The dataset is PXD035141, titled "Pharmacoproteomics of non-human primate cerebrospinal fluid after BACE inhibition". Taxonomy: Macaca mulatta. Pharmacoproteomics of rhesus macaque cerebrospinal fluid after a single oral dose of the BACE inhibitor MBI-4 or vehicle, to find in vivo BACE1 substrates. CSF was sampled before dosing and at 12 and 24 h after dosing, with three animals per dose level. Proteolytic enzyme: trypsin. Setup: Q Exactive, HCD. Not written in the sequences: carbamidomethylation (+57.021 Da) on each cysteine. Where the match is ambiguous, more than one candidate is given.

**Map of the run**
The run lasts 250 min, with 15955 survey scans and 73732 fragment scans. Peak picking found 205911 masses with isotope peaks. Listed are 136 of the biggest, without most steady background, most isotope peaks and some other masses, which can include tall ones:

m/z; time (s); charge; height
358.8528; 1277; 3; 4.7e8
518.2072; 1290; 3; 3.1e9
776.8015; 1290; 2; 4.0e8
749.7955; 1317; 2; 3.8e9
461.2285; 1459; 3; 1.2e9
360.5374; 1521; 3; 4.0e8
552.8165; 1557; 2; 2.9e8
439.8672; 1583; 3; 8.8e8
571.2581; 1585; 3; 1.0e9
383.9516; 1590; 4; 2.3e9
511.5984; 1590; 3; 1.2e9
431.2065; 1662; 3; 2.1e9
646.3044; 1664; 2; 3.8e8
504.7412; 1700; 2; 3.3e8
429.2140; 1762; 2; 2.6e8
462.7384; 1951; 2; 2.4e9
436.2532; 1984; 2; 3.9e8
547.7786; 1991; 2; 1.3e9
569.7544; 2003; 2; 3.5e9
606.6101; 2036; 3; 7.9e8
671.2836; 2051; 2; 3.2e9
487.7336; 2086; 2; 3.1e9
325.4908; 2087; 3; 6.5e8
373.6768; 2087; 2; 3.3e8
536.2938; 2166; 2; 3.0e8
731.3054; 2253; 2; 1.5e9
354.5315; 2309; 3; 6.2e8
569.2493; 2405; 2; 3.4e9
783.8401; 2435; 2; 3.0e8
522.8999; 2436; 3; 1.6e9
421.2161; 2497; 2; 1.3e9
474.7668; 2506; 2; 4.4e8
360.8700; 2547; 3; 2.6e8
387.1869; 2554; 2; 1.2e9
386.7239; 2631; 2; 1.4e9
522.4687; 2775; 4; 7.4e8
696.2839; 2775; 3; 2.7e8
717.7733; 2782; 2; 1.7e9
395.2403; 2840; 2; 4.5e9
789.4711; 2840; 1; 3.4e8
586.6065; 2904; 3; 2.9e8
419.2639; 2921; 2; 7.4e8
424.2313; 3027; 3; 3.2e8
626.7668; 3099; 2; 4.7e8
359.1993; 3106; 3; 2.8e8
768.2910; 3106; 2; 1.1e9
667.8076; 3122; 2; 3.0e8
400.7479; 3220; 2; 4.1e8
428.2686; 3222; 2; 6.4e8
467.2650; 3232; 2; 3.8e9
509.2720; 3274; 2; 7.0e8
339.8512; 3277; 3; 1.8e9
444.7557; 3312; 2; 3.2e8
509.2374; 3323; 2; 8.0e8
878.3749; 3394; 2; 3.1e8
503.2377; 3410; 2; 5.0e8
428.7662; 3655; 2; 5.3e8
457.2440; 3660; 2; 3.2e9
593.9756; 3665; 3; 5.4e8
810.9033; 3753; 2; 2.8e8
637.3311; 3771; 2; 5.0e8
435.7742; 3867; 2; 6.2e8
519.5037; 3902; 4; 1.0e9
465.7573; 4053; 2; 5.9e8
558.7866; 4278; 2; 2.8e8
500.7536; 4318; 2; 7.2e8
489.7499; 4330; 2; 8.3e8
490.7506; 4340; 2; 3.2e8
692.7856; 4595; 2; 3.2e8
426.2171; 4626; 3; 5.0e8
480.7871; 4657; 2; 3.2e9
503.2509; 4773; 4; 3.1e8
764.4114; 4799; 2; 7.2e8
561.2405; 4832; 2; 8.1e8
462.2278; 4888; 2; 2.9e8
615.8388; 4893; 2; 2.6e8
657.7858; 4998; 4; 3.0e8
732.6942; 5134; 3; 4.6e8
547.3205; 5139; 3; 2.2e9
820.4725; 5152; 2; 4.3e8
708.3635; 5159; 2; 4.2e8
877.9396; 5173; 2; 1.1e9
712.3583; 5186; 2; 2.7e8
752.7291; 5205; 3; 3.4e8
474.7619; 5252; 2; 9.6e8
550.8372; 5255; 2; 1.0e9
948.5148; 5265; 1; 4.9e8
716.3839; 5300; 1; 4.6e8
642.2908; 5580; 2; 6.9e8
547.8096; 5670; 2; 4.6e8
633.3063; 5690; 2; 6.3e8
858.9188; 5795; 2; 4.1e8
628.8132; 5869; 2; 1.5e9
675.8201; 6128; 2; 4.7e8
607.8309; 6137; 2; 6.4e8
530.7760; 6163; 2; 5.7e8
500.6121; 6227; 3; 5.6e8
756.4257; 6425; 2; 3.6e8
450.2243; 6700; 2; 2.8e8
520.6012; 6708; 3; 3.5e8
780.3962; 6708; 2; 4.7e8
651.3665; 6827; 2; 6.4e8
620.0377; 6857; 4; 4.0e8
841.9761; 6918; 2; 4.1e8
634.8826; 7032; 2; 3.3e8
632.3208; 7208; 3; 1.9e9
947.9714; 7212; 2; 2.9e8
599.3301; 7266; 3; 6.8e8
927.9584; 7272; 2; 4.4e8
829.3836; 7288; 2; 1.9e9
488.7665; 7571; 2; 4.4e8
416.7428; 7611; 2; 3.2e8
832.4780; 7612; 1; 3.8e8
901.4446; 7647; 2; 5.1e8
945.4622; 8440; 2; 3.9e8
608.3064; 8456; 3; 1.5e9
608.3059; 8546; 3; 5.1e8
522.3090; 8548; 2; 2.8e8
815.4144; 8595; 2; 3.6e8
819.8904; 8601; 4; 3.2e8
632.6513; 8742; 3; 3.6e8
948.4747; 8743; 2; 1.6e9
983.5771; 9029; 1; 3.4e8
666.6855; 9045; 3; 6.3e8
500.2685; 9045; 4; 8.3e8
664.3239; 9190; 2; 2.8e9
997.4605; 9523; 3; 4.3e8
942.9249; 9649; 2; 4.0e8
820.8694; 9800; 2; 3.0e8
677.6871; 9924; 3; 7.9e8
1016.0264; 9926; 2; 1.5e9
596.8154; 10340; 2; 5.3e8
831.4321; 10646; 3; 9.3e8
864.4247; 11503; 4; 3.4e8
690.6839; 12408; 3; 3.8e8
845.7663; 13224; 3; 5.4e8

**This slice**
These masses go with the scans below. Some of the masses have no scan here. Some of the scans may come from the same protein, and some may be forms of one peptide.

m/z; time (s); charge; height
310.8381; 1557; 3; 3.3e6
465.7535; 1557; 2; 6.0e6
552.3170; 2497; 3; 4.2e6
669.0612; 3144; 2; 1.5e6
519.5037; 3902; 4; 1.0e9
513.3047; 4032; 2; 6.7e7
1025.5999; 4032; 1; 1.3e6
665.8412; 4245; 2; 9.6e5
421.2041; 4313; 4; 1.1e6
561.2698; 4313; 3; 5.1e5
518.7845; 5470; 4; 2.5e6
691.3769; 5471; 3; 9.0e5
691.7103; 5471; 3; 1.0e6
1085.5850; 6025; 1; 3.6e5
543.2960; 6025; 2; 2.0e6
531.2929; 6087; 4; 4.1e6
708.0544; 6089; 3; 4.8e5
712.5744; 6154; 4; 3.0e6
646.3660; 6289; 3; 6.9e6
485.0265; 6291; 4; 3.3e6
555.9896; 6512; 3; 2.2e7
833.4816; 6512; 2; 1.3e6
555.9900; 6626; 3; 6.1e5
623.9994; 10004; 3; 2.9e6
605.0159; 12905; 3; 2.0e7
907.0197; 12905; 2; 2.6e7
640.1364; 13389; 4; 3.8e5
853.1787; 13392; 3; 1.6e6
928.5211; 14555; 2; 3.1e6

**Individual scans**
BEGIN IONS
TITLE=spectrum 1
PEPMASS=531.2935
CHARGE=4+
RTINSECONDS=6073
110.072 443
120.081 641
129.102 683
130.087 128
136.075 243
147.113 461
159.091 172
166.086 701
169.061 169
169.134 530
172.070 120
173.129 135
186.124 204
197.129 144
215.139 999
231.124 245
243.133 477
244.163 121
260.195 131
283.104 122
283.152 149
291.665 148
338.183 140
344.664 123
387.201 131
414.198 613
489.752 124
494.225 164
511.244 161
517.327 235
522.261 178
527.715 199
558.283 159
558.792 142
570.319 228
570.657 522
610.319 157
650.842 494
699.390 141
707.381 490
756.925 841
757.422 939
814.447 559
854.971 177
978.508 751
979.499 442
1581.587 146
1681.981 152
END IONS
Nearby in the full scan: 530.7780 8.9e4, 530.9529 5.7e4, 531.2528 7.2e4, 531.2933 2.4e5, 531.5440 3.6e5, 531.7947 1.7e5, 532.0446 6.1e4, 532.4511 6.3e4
Interpretation: LEGNPVVLGKHPNSFICLK, probability 99%
Source protein: Mimecan (OGN, I0FLI0)
Peak assignments: y(1) = 147.113 | y(2) = 260.195 | y(8) = 978.508 | y(8)^2 = 489.752 | y(9)^2 = 558.283 | y(11)^2 = 650.842 | y(12)^2 = 707.381 | y(13)^2 = 756.925 | y(15)^2 = 854.971 | y(15)^3 = 570.319 | b(2) = 243.133 | b(4) = 414.198 | b(5) = 511.244 | b(6) = 610.319 | y(1)-18 = 129.102 | y(1)-17 = 130.087 | b(5)-17 = 494.225 | b(18)-18^2 = 979.499 | a(2) = 215.139 | PV-28 internal = 169.134 | GN internal = 172.070 | GK internal = 186.124 | PV internal = 197.129 | ICL internal = 387.201 | immonium H = 110.072 | immonium F = 120.081 | y(13)^2 iso1 = 757.422

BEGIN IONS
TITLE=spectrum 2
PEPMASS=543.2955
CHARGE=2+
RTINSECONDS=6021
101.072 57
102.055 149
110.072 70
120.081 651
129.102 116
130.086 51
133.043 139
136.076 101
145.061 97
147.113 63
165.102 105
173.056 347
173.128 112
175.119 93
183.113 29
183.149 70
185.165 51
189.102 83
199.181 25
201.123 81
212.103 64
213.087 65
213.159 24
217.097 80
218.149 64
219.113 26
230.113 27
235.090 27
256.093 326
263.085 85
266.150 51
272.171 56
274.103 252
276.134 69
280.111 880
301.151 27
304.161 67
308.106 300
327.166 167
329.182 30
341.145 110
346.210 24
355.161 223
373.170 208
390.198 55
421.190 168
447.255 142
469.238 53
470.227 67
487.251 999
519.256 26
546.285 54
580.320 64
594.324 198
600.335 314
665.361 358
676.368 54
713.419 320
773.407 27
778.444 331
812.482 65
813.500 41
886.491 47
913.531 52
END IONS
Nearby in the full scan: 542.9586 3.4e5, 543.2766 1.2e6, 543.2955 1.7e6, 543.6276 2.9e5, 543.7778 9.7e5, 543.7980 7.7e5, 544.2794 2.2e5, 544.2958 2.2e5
Interpretation: (carb)-ETVIIPNEK, probability 90%
Source protein: Mimecan (OGN, I0FLI0)
Peak assignments: y(1) = 147.113 | y(3) = 390.198 | y(4) = 487.251 | y(5) = 600.335 | y(6) = 713.419 | y(7) = 812.482 | y(8) = 913.531 | b(1) = 173.056 | b(2) = 274.103 | b(3) = 373.170 | y(1)-18 = 129.102 | y(1)-17 = 130.086 | y(4)-18 = 469.238 | y(4)-17 = 470.227 | b(2)-18 = 256.093 | b(3)-18 = 355.161 | a(1) = 145.061 | PNE internal = 341.145 | immonium E = 102.055

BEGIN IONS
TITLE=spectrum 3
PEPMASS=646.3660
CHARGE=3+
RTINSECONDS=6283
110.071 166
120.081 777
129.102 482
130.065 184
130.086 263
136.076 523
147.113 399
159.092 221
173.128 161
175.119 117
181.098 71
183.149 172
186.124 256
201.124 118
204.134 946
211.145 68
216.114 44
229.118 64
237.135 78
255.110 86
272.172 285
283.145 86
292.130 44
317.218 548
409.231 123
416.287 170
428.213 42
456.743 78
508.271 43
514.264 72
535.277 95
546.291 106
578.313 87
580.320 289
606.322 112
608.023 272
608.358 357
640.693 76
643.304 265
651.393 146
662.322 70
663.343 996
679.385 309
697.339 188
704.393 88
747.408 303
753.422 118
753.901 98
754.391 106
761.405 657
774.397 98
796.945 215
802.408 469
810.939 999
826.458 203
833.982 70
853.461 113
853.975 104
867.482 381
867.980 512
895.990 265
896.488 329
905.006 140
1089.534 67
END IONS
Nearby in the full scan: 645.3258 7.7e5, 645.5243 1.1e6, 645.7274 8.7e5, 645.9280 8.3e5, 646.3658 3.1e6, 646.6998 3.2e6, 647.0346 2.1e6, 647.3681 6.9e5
Interpretation: DRIEEIRLEGNPVVLGK, probability 99%
Source protein: Mimecan (OGN, I0FLI0)
Peak assignments: y(1) = 147.113 | y(2) = 204.134 | y(3) = 317.218 | y(4) = 416.287 | y(16)^3 = 608.023 | b(4) = 514.264 | b(5) = 643.304 | b(7)^2 = 456.743 | b(10)^2 = 606.322 | b(11)^2 = 663.343 | b(13)^2 = 761.405 | b(14)^2 = 810.939 | b(15)^2 = 867.482 | b(16)^2 = 895.990 | y(1)-18 = 129.102 | y(1)-17 = 130.086 | y(2)-18 = 186.124 | b(2)-17 = 255.110 | precursor-17^3 = 640.693 | y(16)^3 iso1 = 608.358 | b(15)^2 iso1 = 867.980 | b(16)^2 iso1 = 896.488

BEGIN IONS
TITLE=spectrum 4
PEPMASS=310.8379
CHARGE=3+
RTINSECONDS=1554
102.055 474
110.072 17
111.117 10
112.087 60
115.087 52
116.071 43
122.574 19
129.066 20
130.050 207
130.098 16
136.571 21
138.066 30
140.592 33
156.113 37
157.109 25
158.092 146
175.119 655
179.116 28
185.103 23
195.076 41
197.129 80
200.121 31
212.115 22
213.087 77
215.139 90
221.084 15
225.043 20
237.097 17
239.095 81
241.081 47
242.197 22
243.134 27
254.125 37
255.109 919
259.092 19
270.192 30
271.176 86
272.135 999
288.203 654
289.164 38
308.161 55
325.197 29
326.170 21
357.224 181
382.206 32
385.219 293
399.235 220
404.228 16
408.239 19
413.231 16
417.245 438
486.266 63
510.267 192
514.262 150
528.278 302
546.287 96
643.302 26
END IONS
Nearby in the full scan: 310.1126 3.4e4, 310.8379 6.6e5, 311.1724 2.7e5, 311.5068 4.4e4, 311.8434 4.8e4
Interpretation: DRIEEIR, probability 99%
Source protein: Mimecan (OGN, I0FLI0)
Peak assignments: y(1) = 175.119 | y(2) = 288.203 | y(3) = 417.245 | y(4) = 546.287 | y(6)^2 = 408.239 | b(2) = 272.135 | b(2)^2 = 136.571 | b(3) = 385.219 | b(4) = 514.262 | b(5) = 643.302 | y(1)-18 = 157.109 | y(1)-17 = 158.092 | y(2)-18 = 270.192 | y(2)-17 = 271.176 | y(3)-18 = 399.235 | y(3)-18^2 = 200.121 | y(4)-18 = 528.278 | b(2)-18 = 254.125 | b(2)-17 = 255.109 | a(3) = 357.224 | a(4) = 486.266 | IE-28 internal = 215.139 | EE-18 internal = 241.081 | IE internal = 243.134 | EE internal = 259.092 | immonium E = 102.055 | immonium R-17 = 112.087

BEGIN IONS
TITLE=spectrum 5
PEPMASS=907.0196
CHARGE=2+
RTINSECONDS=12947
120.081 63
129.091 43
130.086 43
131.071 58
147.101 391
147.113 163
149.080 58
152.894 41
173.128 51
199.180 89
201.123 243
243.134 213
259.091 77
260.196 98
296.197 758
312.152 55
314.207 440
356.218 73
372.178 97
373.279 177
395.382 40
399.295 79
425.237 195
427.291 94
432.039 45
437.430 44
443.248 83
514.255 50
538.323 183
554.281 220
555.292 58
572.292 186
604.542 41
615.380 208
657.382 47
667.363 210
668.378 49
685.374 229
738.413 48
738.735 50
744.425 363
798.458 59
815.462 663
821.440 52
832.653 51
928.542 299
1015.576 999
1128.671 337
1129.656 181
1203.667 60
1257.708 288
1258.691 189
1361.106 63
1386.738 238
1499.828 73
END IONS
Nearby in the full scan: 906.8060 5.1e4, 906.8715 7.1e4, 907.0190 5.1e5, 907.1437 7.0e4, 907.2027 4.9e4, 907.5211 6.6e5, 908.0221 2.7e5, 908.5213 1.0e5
Interpretation: LSLLEELSLAENQLLK, probability 99%
Source protein: Mimecan (OGN, I0FLI0)
Peak assignments: y(1) = 147.113 | y(2) = 260.196 | y(3) = 373.279 | y(5) = 615.380 | y(6) = 744.425 | y(7) = 815.462 | y(8) = 928.542 | y(9) = 1015.576 | y(10) = 1128.671 | y(11) = 1257.708 | y(12) = 1386.738 | y(13) = 1499.828 | b(2) = 201.123 | b(3) = 314.207 | b(4) = 427.291 | b(6) = 685.374 | b(7) = 798.458 | y(1)-17 = 130.086 | b(3)-18 = 296.197 | b(5)-18 = 538.323 | b(6)-18 = 667.363 | a(2) = 173.128 | a(4) = 399.295 | a(6) = 657.382 | LE internal = 243.134 | EE internal = 259.091 | LLE internal = 356.218 | LEE internal = 372.178 | SLLE internal = 443.248

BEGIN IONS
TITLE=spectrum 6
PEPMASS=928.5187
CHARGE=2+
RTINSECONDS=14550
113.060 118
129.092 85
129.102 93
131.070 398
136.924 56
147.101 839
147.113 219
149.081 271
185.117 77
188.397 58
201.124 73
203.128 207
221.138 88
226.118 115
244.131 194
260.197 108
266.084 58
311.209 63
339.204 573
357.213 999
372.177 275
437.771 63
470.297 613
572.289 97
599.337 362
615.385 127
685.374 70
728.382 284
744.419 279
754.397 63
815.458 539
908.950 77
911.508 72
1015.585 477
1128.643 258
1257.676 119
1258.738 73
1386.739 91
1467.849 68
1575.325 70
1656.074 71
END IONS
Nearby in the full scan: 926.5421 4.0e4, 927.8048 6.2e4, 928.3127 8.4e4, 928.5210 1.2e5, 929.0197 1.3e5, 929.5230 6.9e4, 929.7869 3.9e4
Relative to scan 5, this peptide measures about 43.00 Da heavier. Shared peaks include that scan's y(1), y(2), y(5), y(6), y(7), y(9) and y(12). Moved by the same mass: scan 5's b(3) to 357.213, b(4) to 470.297, b(6) to 728.382.
Interpretation: (carb)-LSLLEELSLAENQLLK, probability 90%
Source protein: Mimecan (OGN, I0FLI0)
Peak assignments: y(1) = 147.113 | y(2) = 260.197 | y(5) = 615.385 | y(6) = 744.419 | y(7) = 815.458 | y(9) = 1015.585 | y(10) = 1128.643 | y(12) = 1386.739 | b(2) = 244.131 | b(3) = 357.213 | b(4) = 470.297 | b(5) = 599.337 | b(6) = 728.382 | y(8)-17 = 911.508 | y(12)-17^2 = 685.374 | b(2)-18 = 226.118 | b(3)-18 = 339.204 | a(1) = 129.102 | SL internal = 201.124 | LEE internal = 372.177

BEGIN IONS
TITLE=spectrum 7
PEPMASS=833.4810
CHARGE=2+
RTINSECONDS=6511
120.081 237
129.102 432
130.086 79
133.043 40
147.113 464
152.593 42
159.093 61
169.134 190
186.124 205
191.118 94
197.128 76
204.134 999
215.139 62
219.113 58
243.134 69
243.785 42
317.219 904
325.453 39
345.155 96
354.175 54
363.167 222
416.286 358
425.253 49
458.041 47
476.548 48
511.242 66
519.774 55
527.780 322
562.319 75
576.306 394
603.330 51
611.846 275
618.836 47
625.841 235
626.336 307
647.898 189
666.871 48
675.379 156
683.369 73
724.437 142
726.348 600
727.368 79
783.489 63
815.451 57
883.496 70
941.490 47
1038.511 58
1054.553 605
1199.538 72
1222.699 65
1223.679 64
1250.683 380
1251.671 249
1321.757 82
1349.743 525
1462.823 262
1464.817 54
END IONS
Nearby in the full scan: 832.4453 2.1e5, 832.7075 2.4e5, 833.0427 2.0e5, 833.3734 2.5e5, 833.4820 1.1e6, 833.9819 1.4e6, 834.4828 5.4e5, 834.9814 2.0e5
Compared with scan 3, this peptide measures about 271.13 Da lighter. Recurring here: that scan's y(1), y(2), y(3) and y(4). Shifted by that mass, divided by the ion's charge: that scan's b(4) to 243.134 (b(2) here), b(11)^2 to 527.780 (b(9)^2 here), b(13)^2 to 625.841 (b(11)^2 here), b(14)^2 to 675.379 (b(12)^2 here).
Interpretation: IEEIRLEGNPVVLGK, probability 99%
Source protein: Mimecan (OGN, I0FLI0)
Peak assignments: y(1) = 147.113 | y(2) = 204.134 | y(3) = 317.219 | y(4) = 416.286 | y(12)^2 = 647.898 | b(2) = 243.134 | b(7) = 883.496 | b(9) = 1054.553 | b(9)^2 = 527.780 | b(10)^2 = 576.306 | b(11) = 1250.683 | b(11)^2 = 625.841 | b(12) = 1349.743 | b(12)^2 = 675.379 | b(13) = 1462.823 | y(1)-18 = 129.102 | y(1)-17 = 130.086 | y(2)-18 = 186.124 | a(2) = 215.139 | PV-28 internal = 169.134 | PV internal = 197.128

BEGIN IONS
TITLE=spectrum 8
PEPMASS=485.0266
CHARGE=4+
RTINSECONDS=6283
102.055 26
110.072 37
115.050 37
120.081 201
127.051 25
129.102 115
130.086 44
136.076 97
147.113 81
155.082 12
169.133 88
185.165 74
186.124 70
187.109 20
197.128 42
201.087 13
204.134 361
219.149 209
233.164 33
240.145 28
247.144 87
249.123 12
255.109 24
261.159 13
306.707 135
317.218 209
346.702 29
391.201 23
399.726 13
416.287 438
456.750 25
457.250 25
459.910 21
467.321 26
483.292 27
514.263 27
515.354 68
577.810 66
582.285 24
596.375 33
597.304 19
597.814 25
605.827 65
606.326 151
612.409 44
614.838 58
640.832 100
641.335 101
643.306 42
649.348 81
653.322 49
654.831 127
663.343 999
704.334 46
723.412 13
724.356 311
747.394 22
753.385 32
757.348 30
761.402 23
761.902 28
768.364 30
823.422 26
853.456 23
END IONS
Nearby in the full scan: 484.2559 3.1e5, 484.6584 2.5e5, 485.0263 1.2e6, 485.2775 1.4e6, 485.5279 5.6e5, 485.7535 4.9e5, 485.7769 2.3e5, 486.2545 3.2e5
The same neutral mass as scan 3, in a different charge state and at about the same time. Recurring here: scan 3's b(7)^2, b(10)^2, b(11)^2, b(13)^2, y(1), y(2), y(3) and y(4).
Interpretation: DRIEEIRLEGNPVVLGK, probability 99%
Source protein: Mimecan (OGN, I0FLI0)
Peak assignments: y(1) = 147.113 | y(2) = 204.134 | y(3) = 317.218 | y(4) = 416.287 | y(5) = 515.354 | y(6) = 612.409 | y(6)^2 = 306.707 | b(4) = 514.263 | b(5) = 643.306 | b(7)^2 = 456.750 | b(9)^2 = 577.810 | b(10)^2 = 606.326 | b(11)^2 = 663.343 | b(13)^2 = 761.402 | y(1)-18 = 129.102 | y(1)-17 = 130.086 | y(2)-18 = 186.124 | y(2)-17 = 187.109 | b(2)-17 = 255.109 | b(4)-17^2 = 249.123 | b(10)-17^2 = 597.814 | b(11)-17^2 = 654.831 | PV-28 internal = 169.133 | PV internal = 197.128 | immonium E = 102.055 | b(7)^2 iso1 = 457.250 | b(13)^2 iso1 = 761.902

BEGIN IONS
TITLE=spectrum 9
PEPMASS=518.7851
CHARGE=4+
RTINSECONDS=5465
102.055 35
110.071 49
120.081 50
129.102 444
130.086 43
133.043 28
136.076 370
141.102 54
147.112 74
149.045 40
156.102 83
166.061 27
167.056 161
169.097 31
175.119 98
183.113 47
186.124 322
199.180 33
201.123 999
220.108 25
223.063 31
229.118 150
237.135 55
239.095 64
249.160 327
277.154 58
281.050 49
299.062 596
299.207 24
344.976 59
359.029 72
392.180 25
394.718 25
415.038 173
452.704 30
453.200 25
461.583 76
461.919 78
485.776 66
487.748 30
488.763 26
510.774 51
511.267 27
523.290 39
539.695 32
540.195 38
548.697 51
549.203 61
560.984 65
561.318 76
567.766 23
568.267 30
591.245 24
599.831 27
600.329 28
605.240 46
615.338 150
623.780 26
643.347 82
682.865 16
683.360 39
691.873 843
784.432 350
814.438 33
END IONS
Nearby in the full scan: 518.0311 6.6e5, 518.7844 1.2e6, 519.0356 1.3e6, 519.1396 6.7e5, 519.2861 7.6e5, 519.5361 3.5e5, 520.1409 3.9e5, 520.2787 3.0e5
Interpretation: DIYIGKPSLDRPIQATER, probability 99%
Source protein: Beta-1,3-N-acetylglucosaminyltransferase (LFNG, F7GN81)
Peak assignments: y(1) = 175.119 | y(7) = 814.438 | y(8)^2 = 485.776 | y(10)^2 = 599.831 | y(11)^2 = 643.347 | y(12)^2 = 691.873 | y(12)^3 = 461.583 | y(14)^2 = 784.432 | y(14)^3 = 523.290 | y(15)^3 = 560.984 | y(16)^3 = 615.338 | b(2) = 229.118 | b(3) = 392.180 | y(12)-18^2 = 682.865 | y(12)-17^2 = 683.360 | a(2) = 201.123 | GK internal = 186.124 | IY-28 internal = 249.160 | IY internal = 277.154 | IGK internal = 299.207 | immonium E = 102.055 | immonium Y = 136.076 | y(12)^3 iso1 = 461.919 | y(15)^3 iso1 = 561.318 | y(10)^2 iso1 = 600.329

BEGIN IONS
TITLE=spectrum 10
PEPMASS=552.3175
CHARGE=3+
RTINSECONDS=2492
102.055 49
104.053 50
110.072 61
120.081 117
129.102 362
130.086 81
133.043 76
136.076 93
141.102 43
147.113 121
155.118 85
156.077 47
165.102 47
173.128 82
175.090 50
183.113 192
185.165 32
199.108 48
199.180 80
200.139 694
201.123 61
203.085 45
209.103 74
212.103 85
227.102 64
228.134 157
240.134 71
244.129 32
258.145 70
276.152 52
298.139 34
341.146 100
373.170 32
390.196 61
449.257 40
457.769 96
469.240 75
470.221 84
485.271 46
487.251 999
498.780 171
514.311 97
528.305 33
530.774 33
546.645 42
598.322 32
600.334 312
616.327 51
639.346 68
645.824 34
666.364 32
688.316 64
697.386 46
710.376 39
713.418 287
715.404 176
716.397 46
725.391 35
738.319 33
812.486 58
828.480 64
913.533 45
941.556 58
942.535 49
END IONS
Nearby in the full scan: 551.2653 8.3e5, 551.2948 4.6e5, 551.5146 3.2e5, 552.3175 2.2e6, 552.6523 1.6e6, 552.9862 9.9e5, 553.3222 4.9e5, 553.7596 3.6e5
Relative to scan 2, the neutral mass is about 569.35 Da heavier. The peaks in common include scan 2's y(1), y(3), y(4), y(5), y(6), y(7) and y(8).
Interpretation: NIKEKETVIIPNEK, probability 99%
Source protein: Mimecan (OGN, I0FLI0)
Peak assignments: y(1) = 147.113 | y(2) = 276.152 | y(3) = 390.196 | y(4) = 487.251 | y(4)^2 = 244.129 | y(5) = 600.334 | y(6) = 713.418 | y(7) = 812.486 | y(8) = 913.533 | b(2) = 228.134 | b(4) = 485.271 | b(9)^2 = 528.305 | y(1)-18 = 129.102 | y(1)-17 = 130.086 | y(2)-18 = 258.145 | y(3)-17 = 373.170 | y(4)-18 = 469.240 | y(4)-17 = 470.221 | a(2) = 200.139 | precursor-17^3 = 546.645 | TV-28 internal = 173.128 | TV-18 internal = 183.113 | TV internal = 201.123 | PN internal = 212.103 | PNE internal = 341.146 | immonium E = 102.055

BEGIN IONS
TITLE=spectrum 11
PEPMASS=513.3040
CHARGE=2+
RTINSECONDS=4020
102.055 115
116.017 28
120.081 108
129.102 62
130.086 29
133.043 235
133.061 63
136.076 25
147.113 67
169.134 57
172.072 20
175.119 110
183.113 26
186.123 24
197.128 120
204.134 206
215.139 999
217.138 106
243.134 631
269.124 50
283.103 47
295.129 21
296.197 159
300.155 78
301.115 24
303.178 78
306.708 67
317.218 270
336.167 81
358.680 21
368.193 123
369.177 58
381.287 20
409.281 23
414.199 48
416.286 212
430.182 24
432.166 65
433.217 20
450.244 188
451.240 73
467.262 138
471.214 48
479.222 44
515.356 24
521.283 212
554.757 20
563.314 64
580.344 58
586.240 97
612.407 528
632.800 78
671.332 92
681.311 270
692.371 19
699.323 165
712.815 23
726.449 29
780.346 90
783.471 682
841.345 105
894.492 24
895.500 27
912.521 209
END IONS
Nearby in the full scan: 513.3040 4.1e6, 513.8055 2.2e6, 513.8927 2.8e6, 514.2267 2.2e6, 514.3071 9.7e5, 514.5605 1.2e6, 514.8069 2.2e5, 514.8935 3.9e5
Against scan 7, the neutral mass is about 640.35 Da lighter. The peaks in common include that scan's b(2), y(1), y(2), y(3) and y(4). Shifted by that mass: scan 7's b(9) to 414.199 (b(4) here).
Interpretation: LEGNPVVLGK, probability 99%
Source protein: Mimecan (OGN, I0FLI0)
Peak assignments: y(1) = 147.113 | y(2) = 204.134 | y(3) = 317.218 | y(4) = 416.286 | y(5) = 515.356 | y(6) = 612.407 | y(6)^2 = 306.708 | y(7) = 726.449 | y(8) = 783.471 | y(9) = 912.521 | b(2) = 243.134 | b(3) = 300.155 | b(4) = 414.199 | y(1)-18 = 129.102 | y(1)-17 = 130.086 | y(2)-18 = 186.123 | a(2) = 215.139 | PV-28 internal = 169.134 | GN internal = 172.072 | PV internal = 197.128 | GNP internal = 269.124 | EGN-18 internal = 283.103 | PVV internal = 296.197 | EGN internal = 301.115 | GNPV internal = 368.193 | PVVL internal = 409.281 | immonium E = 102.055

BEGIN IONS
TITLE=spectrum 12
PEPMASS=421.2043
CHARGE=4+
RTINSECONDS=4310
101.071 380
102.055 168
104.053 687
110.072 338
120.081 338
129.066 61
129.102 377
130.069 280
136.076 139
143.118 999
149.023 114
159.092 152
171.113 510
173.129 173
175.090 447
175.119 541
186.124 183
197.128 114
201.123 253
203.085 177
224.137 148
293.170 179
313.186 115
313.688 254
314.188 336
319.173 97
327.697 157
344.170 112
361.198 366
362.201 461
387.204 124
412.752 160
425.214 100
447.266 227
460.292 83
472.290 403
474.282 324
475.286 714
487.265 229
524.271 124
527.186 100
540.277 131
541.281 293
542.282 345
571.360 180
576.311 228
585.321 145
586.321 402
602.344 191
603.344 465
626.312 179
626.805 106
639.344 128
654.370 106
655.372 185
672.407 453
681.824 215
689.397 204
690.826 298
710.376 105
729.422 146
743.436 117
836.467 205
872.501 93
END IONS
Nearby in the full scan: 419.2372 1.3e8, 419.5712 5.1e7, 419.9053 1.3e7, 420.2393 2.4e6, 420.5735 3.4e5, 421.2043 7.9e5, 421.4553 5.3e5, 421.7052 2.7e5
Interpretation: MAVEYDHFIESGRK, probability 99%
Source protein: Beta-1,3-N-acetylglucosaminyltransferase (LFNG, F7GN81)
Peak assignments: y(4) = 447.266 | y(4)^2 = 224.137 | y(5) = 576.311 | y(6) = 689.397 | y(7) = 836.467 | y(8)^2 = 487.265 | y(10)^2 = 626.312 | y(11)^2 = 690.826 | b(2) = 203.085 | y(1)-18 = 129.102 | y(11)-18^2 = 681.824 | a(2) = 175.090 | immonium E = 102.055 | immonium M = 104.053 | immonium H = 110.072 | immonium F = 120.081 | immonium Y = 136.076

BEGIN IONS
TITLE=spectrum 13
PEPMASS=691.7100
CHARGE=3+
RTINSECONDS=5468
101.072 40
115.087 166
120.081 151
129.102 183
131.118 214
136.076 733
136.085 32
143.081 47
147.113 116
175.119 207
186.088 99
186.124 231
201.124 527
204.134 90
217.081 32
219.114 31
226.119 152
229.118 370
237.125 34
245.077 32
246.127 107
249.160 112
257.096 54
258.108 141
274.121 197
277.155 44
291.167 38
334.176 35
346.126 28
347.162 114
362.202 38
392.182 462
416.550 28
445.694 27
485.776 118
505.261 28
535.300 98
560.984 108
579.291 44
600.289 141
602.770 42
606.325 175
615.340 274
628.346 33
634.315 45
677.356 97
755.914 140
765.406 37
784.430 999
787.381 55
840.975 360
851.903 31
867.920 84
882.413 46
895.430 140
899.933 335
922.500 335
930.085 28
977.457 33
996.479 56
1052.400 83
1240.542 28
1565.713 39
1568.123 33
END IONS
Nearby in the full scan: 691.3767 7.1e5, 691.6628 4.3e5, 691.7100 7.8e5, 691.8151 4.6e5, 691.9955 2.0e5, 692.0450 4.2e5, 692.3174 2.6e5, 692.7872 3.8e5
Interpretation: DIYIGKPSLDRPIQATER picked at isotope +1, probability 90%
Source protein: Beta-1,3-N-acetylglucosaminyltransferase (LFNG, F7GN81)
Peak assignments: y(1) = 175.119 | y(8)^2 = 485.776 | y(13)^2 = 755.914 | y(14)^2 = 784.430 | y(15)^2 = 840.975 | y(15)^3 = 560.984 | y(16)^2 = 922.500 | y(16)^3 = 615.340 | b(2) = 229.118 | b(3) = 392.182 | b(4) = 505.261 | a(2) = 201.124 | GK internal = 186.124 | IY-28 internal = 249.160 | IY internal = 277.155 | YIG internal = 334.176 | immonium Q = 101.072 | immonium Y = 136.076

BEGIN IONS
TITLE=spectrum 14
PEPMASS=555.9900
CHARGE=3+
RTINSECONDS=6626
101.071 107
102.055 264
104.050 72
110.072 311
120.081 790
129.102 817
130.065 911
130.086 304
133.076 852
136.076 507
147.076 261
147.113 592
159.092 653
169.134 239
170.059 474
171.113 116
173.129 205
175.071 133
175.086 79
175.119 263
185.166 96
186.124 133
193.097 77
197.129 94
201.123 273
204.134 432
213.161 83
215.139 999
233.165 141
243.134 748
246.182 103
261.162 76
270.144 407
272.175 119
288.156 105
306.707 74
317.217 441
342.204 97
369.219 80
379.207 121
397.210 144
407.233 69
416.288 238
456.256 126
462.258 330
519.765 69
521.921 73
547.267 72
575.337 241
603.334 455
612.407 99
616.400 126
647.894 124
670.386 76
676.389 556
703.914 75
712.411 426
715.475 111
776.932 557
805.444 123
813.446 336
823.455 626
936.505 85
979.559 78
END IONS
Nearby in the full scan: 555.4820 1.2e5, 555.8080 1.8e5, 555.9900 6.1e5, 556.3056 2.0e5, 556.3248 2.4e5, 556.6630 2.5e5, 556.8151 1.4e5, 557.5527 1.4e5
The same neutral mass as scan 7, in a different charge state, but 2 min later. Recurring here: scan 7's b(2), y(1), y(2), y(3), y(4) and y(12)^2.
Interpretation: IEEIRLEGNPVVLGK, probability 99%
Source protein: Mimecan (OGN, I0FLI0)
Peak assignments: y(1) = 147.113 | y(2) = 204.134 | y(3) = 317.217 | y(4) = 416.288 | y(6) = 612.407 | y(6)^2 = 306.707 | y(12)^2 = 647.894 | y(13)^2 = 712.411 | y(14)^2 = 776.932 | b(2) = 243.134 | y(1)-18 = 129.102 | y(1)-17 = 130.086 | y(2)-18 = 186.124 | y(13)-17^2 = 703.914 | b(6)-17^2 = 369.219 | a(2) = 215.139 | RLEG internal = 456.256 | immonium E = 102.055

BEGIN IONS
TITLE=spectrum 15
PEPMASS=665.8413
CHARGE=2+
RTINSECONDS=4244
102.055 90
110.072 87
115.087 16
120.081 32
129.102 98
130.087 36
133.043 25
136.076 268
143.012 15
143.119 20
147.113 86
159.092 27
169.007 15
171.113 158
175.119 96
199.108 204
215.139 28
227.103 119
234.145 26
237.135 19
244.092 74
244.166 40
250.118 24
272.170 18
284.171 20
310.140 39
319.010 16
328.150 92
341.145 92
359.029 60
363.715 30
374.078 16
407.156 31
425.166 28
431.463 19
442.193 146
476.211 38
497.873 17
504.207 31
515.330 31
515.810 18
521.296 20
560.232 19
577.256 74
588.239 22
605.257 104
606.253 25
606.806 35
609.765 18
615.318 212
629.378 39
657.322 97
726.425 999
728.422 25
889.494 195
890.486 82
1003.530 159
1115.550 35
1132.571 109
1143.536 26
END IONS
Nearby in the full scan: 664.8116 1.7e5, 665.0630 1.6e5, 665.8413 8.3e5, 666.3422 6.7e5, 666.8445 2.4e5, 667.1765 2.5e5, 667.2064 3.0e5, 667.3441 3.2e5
Interpretation: TPENYPNGGLIR, probability 99%
Source protein: Apolipoprotein(a) (LPA, P14417)
Peak assignments: y(1) = 175.119 | y(5) = 515.330 | y(6) = 629.378 | y(7) = 726.425 | y(7)^2 = 363.715 | y(8) = 889.494 | y(9) = 1003.530 | y(10) = 1132.571 | y(11)^2 = 615.318 | b(2) = 199.108 | b(3) = 328.150 | b(4) = 442.193 | b(5) = 605.257 | y(10)-17 = 1115.550 | y(11)-17^2 = 606.806 | b(3)-18 = 310.140 | b(4)-17 = 425.166 | a(2) = 171.113 | precursor-17^2 = 657.322 | PE internal = 227.103 | EN internal = 244.092 | PEN internal = 341.145 | ENY internal = 407.156 | PENY internal = 504.207 | immonium E = 102.055 | immonium Y = 136.076

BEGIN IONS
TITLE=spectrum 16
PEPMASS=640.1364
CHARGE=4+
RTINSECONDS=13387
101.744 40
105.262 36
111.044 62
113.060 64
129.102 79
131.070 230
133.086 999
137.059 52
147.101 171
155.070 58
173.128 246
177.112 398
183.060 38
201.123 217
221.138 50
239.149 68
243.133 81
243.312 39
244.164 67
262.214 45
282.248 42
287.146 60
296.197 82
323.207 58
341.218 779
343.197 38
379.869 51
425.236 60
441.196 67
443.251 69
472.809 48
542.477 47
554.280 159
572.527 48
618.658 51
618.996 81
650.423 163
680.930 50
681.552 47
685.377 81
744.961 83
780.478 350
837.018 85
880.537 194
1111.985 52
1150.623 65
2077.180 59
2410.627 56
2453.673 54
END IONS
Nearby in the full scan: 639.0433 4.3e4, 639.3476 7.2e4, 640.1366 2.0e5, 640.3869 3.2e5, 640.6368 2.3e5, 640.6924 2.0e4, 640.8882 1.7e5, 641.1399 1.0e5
Interpretation: LSLLEELSLAENQLLKLPVLPPK, probability 90%
Source protein: Mimecan (OGN, I0FLI0)
Peak assignments: y(2) = 244.164 | y(3) = 341.218 | y(6) = 650.423 | y(13)^2 = 744.961 | y(14)^2 = 780.478 | y(15)^2 = 837.018 | y(16)^2 = 880.537 | b(2) = 201.123 | b(6) = 685.377 | y(1)-18 = 129.102 | y(3)-18 = 323.207 | b(3)-18 = 296.197 | a(2) = 173.128 | SLLE internal = 443.251

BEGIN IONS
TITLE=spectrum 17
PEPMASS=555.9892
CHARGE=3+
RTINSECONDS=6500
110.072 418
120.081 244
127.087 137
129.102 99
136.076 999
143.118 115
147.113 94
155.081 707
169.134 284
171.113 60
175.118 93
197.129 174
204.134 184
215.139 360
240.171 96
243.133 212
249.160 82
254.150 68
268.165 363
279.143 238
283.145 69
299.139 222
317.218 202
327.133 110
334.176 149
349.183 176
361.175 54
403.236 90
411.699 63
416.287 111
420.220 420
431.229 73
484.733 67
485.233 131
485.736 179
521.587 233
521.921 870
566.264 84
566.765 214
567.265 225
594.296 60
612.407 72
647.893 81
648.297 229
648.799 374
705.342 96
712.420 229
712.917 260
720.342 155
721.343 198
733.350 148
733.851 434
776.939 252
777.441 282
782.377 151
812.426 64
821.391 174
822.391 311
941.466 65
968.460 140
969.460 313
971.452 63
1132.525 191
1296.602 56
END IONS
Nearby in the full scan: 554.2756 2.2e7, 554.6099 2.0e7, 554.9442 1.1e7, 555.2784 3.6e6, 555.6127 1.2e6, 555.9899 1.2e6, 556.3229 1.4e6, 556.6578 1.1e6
The same neutral mass as scan 7, at another charge and at about the same time. The peaks in common include that scan's b(2), y(1), y(2), y(3), y(4) and y(12)^2.
Interpretation: IEEIRLEGNPVVLGK, probability 90%
Source protein: Mimecan (OGN, I0FLI0)
Peak assignments: y(1) = 147.113 | y(2) = 204.134 | y(3) = 317.218 | y(4) = 416.287 | y(6) = 612.407 | y(12)^2 = 647.893 | y(13)^2 = 712.420 | y(14)^2 = 776.939 | b(2) = 243.133 | y(1)-18 = 129.102 | a(2) = 215.139 | y(13)^2 iso1 = 712.917 | y(14)^2 iso1 = 777.441

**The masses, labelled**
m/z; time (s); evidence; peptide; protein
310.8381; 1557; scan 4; DRIEEIR; OGN
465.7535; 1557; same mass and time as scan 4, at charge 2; DRIEEIR; OGN
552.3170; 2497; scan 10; NIKEKETVIIPNEK; OGN
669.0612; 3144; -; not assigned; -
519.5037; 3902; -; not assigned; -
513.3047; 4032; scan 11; LEGNPVVLGK; OGN
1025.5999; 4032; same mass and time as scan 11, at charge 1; LEGNPVVLGK; OGN
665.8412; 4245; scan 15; TPENYPNGGLIR; LPA
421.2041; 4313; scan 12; MAVEYDHFIESGRK; LFNG
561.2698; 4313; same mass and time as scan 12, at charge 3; MAVEYDHFIESGRK; LFNG
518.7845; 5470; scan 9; DIYIGKPSLDRPIQATER; LFNG
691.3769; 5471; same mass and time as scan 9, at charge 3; DIYIGKPSLDRPIQATER; LFNG
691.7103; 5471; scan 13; DIYIGKPSLDRPIQATER picked at isotope +1; LFNG
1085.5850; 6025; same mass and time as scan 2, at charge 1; (carb)-ETVIIPNEK; OGN
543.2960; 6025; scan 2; (carb)-ETVIIPNEK; OGN
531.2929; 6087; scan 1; LEGNPVVLGKHPNSFICLK; OGN
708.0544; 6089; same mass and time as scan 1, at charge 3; LEGNPVVLGKHPNSFICLK; OGN
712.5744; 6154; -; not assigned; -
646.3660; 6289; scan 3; DRIEEIRLEGNPVVLGK; OGN
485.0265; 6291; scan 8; DRIEEIRLEGNPVVLGK; OGN
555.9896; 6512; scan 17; IEEIRLEGNPVVLGK; OGN
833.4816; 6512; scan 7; IEEIRLEGNPVVLGK; OGN
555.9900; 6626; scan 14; IEEIRLEGNPVVLGK; OGN
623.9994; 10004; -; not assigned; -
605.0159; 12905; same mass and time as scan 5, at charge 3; LSLLEELSLAENQLLK; OGN
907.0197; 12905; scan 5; LSLLEELSLAENQLLK; OGN
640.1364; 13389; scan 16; LSLLEELSLAENQLLKLPVLPPK; OGN
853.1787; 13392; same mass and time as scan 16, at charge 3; LSLLEELSLAENQLLKLPVLPPK; OGN
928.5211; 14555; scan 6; (carb)-LSLLEELSLAENQLLK; OGN

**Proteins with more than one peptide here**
- Scans 1, 2, 3, 4, 5, 6, 7, 8, 10, 11, 14, 16 and 17: 9 peptides of Mimecan (OGN, I0FLI0). These scans cover residues 56-69, 166-188 and 265-290 of its 298 residues.
- Scans 9, 12 and 13: 2 peptides of Beta-1,3-N-acetylglucosaminyltransferase (LFNG, F7GN81). These scans cover residues 181-194 and 222-239 of its 379 residues.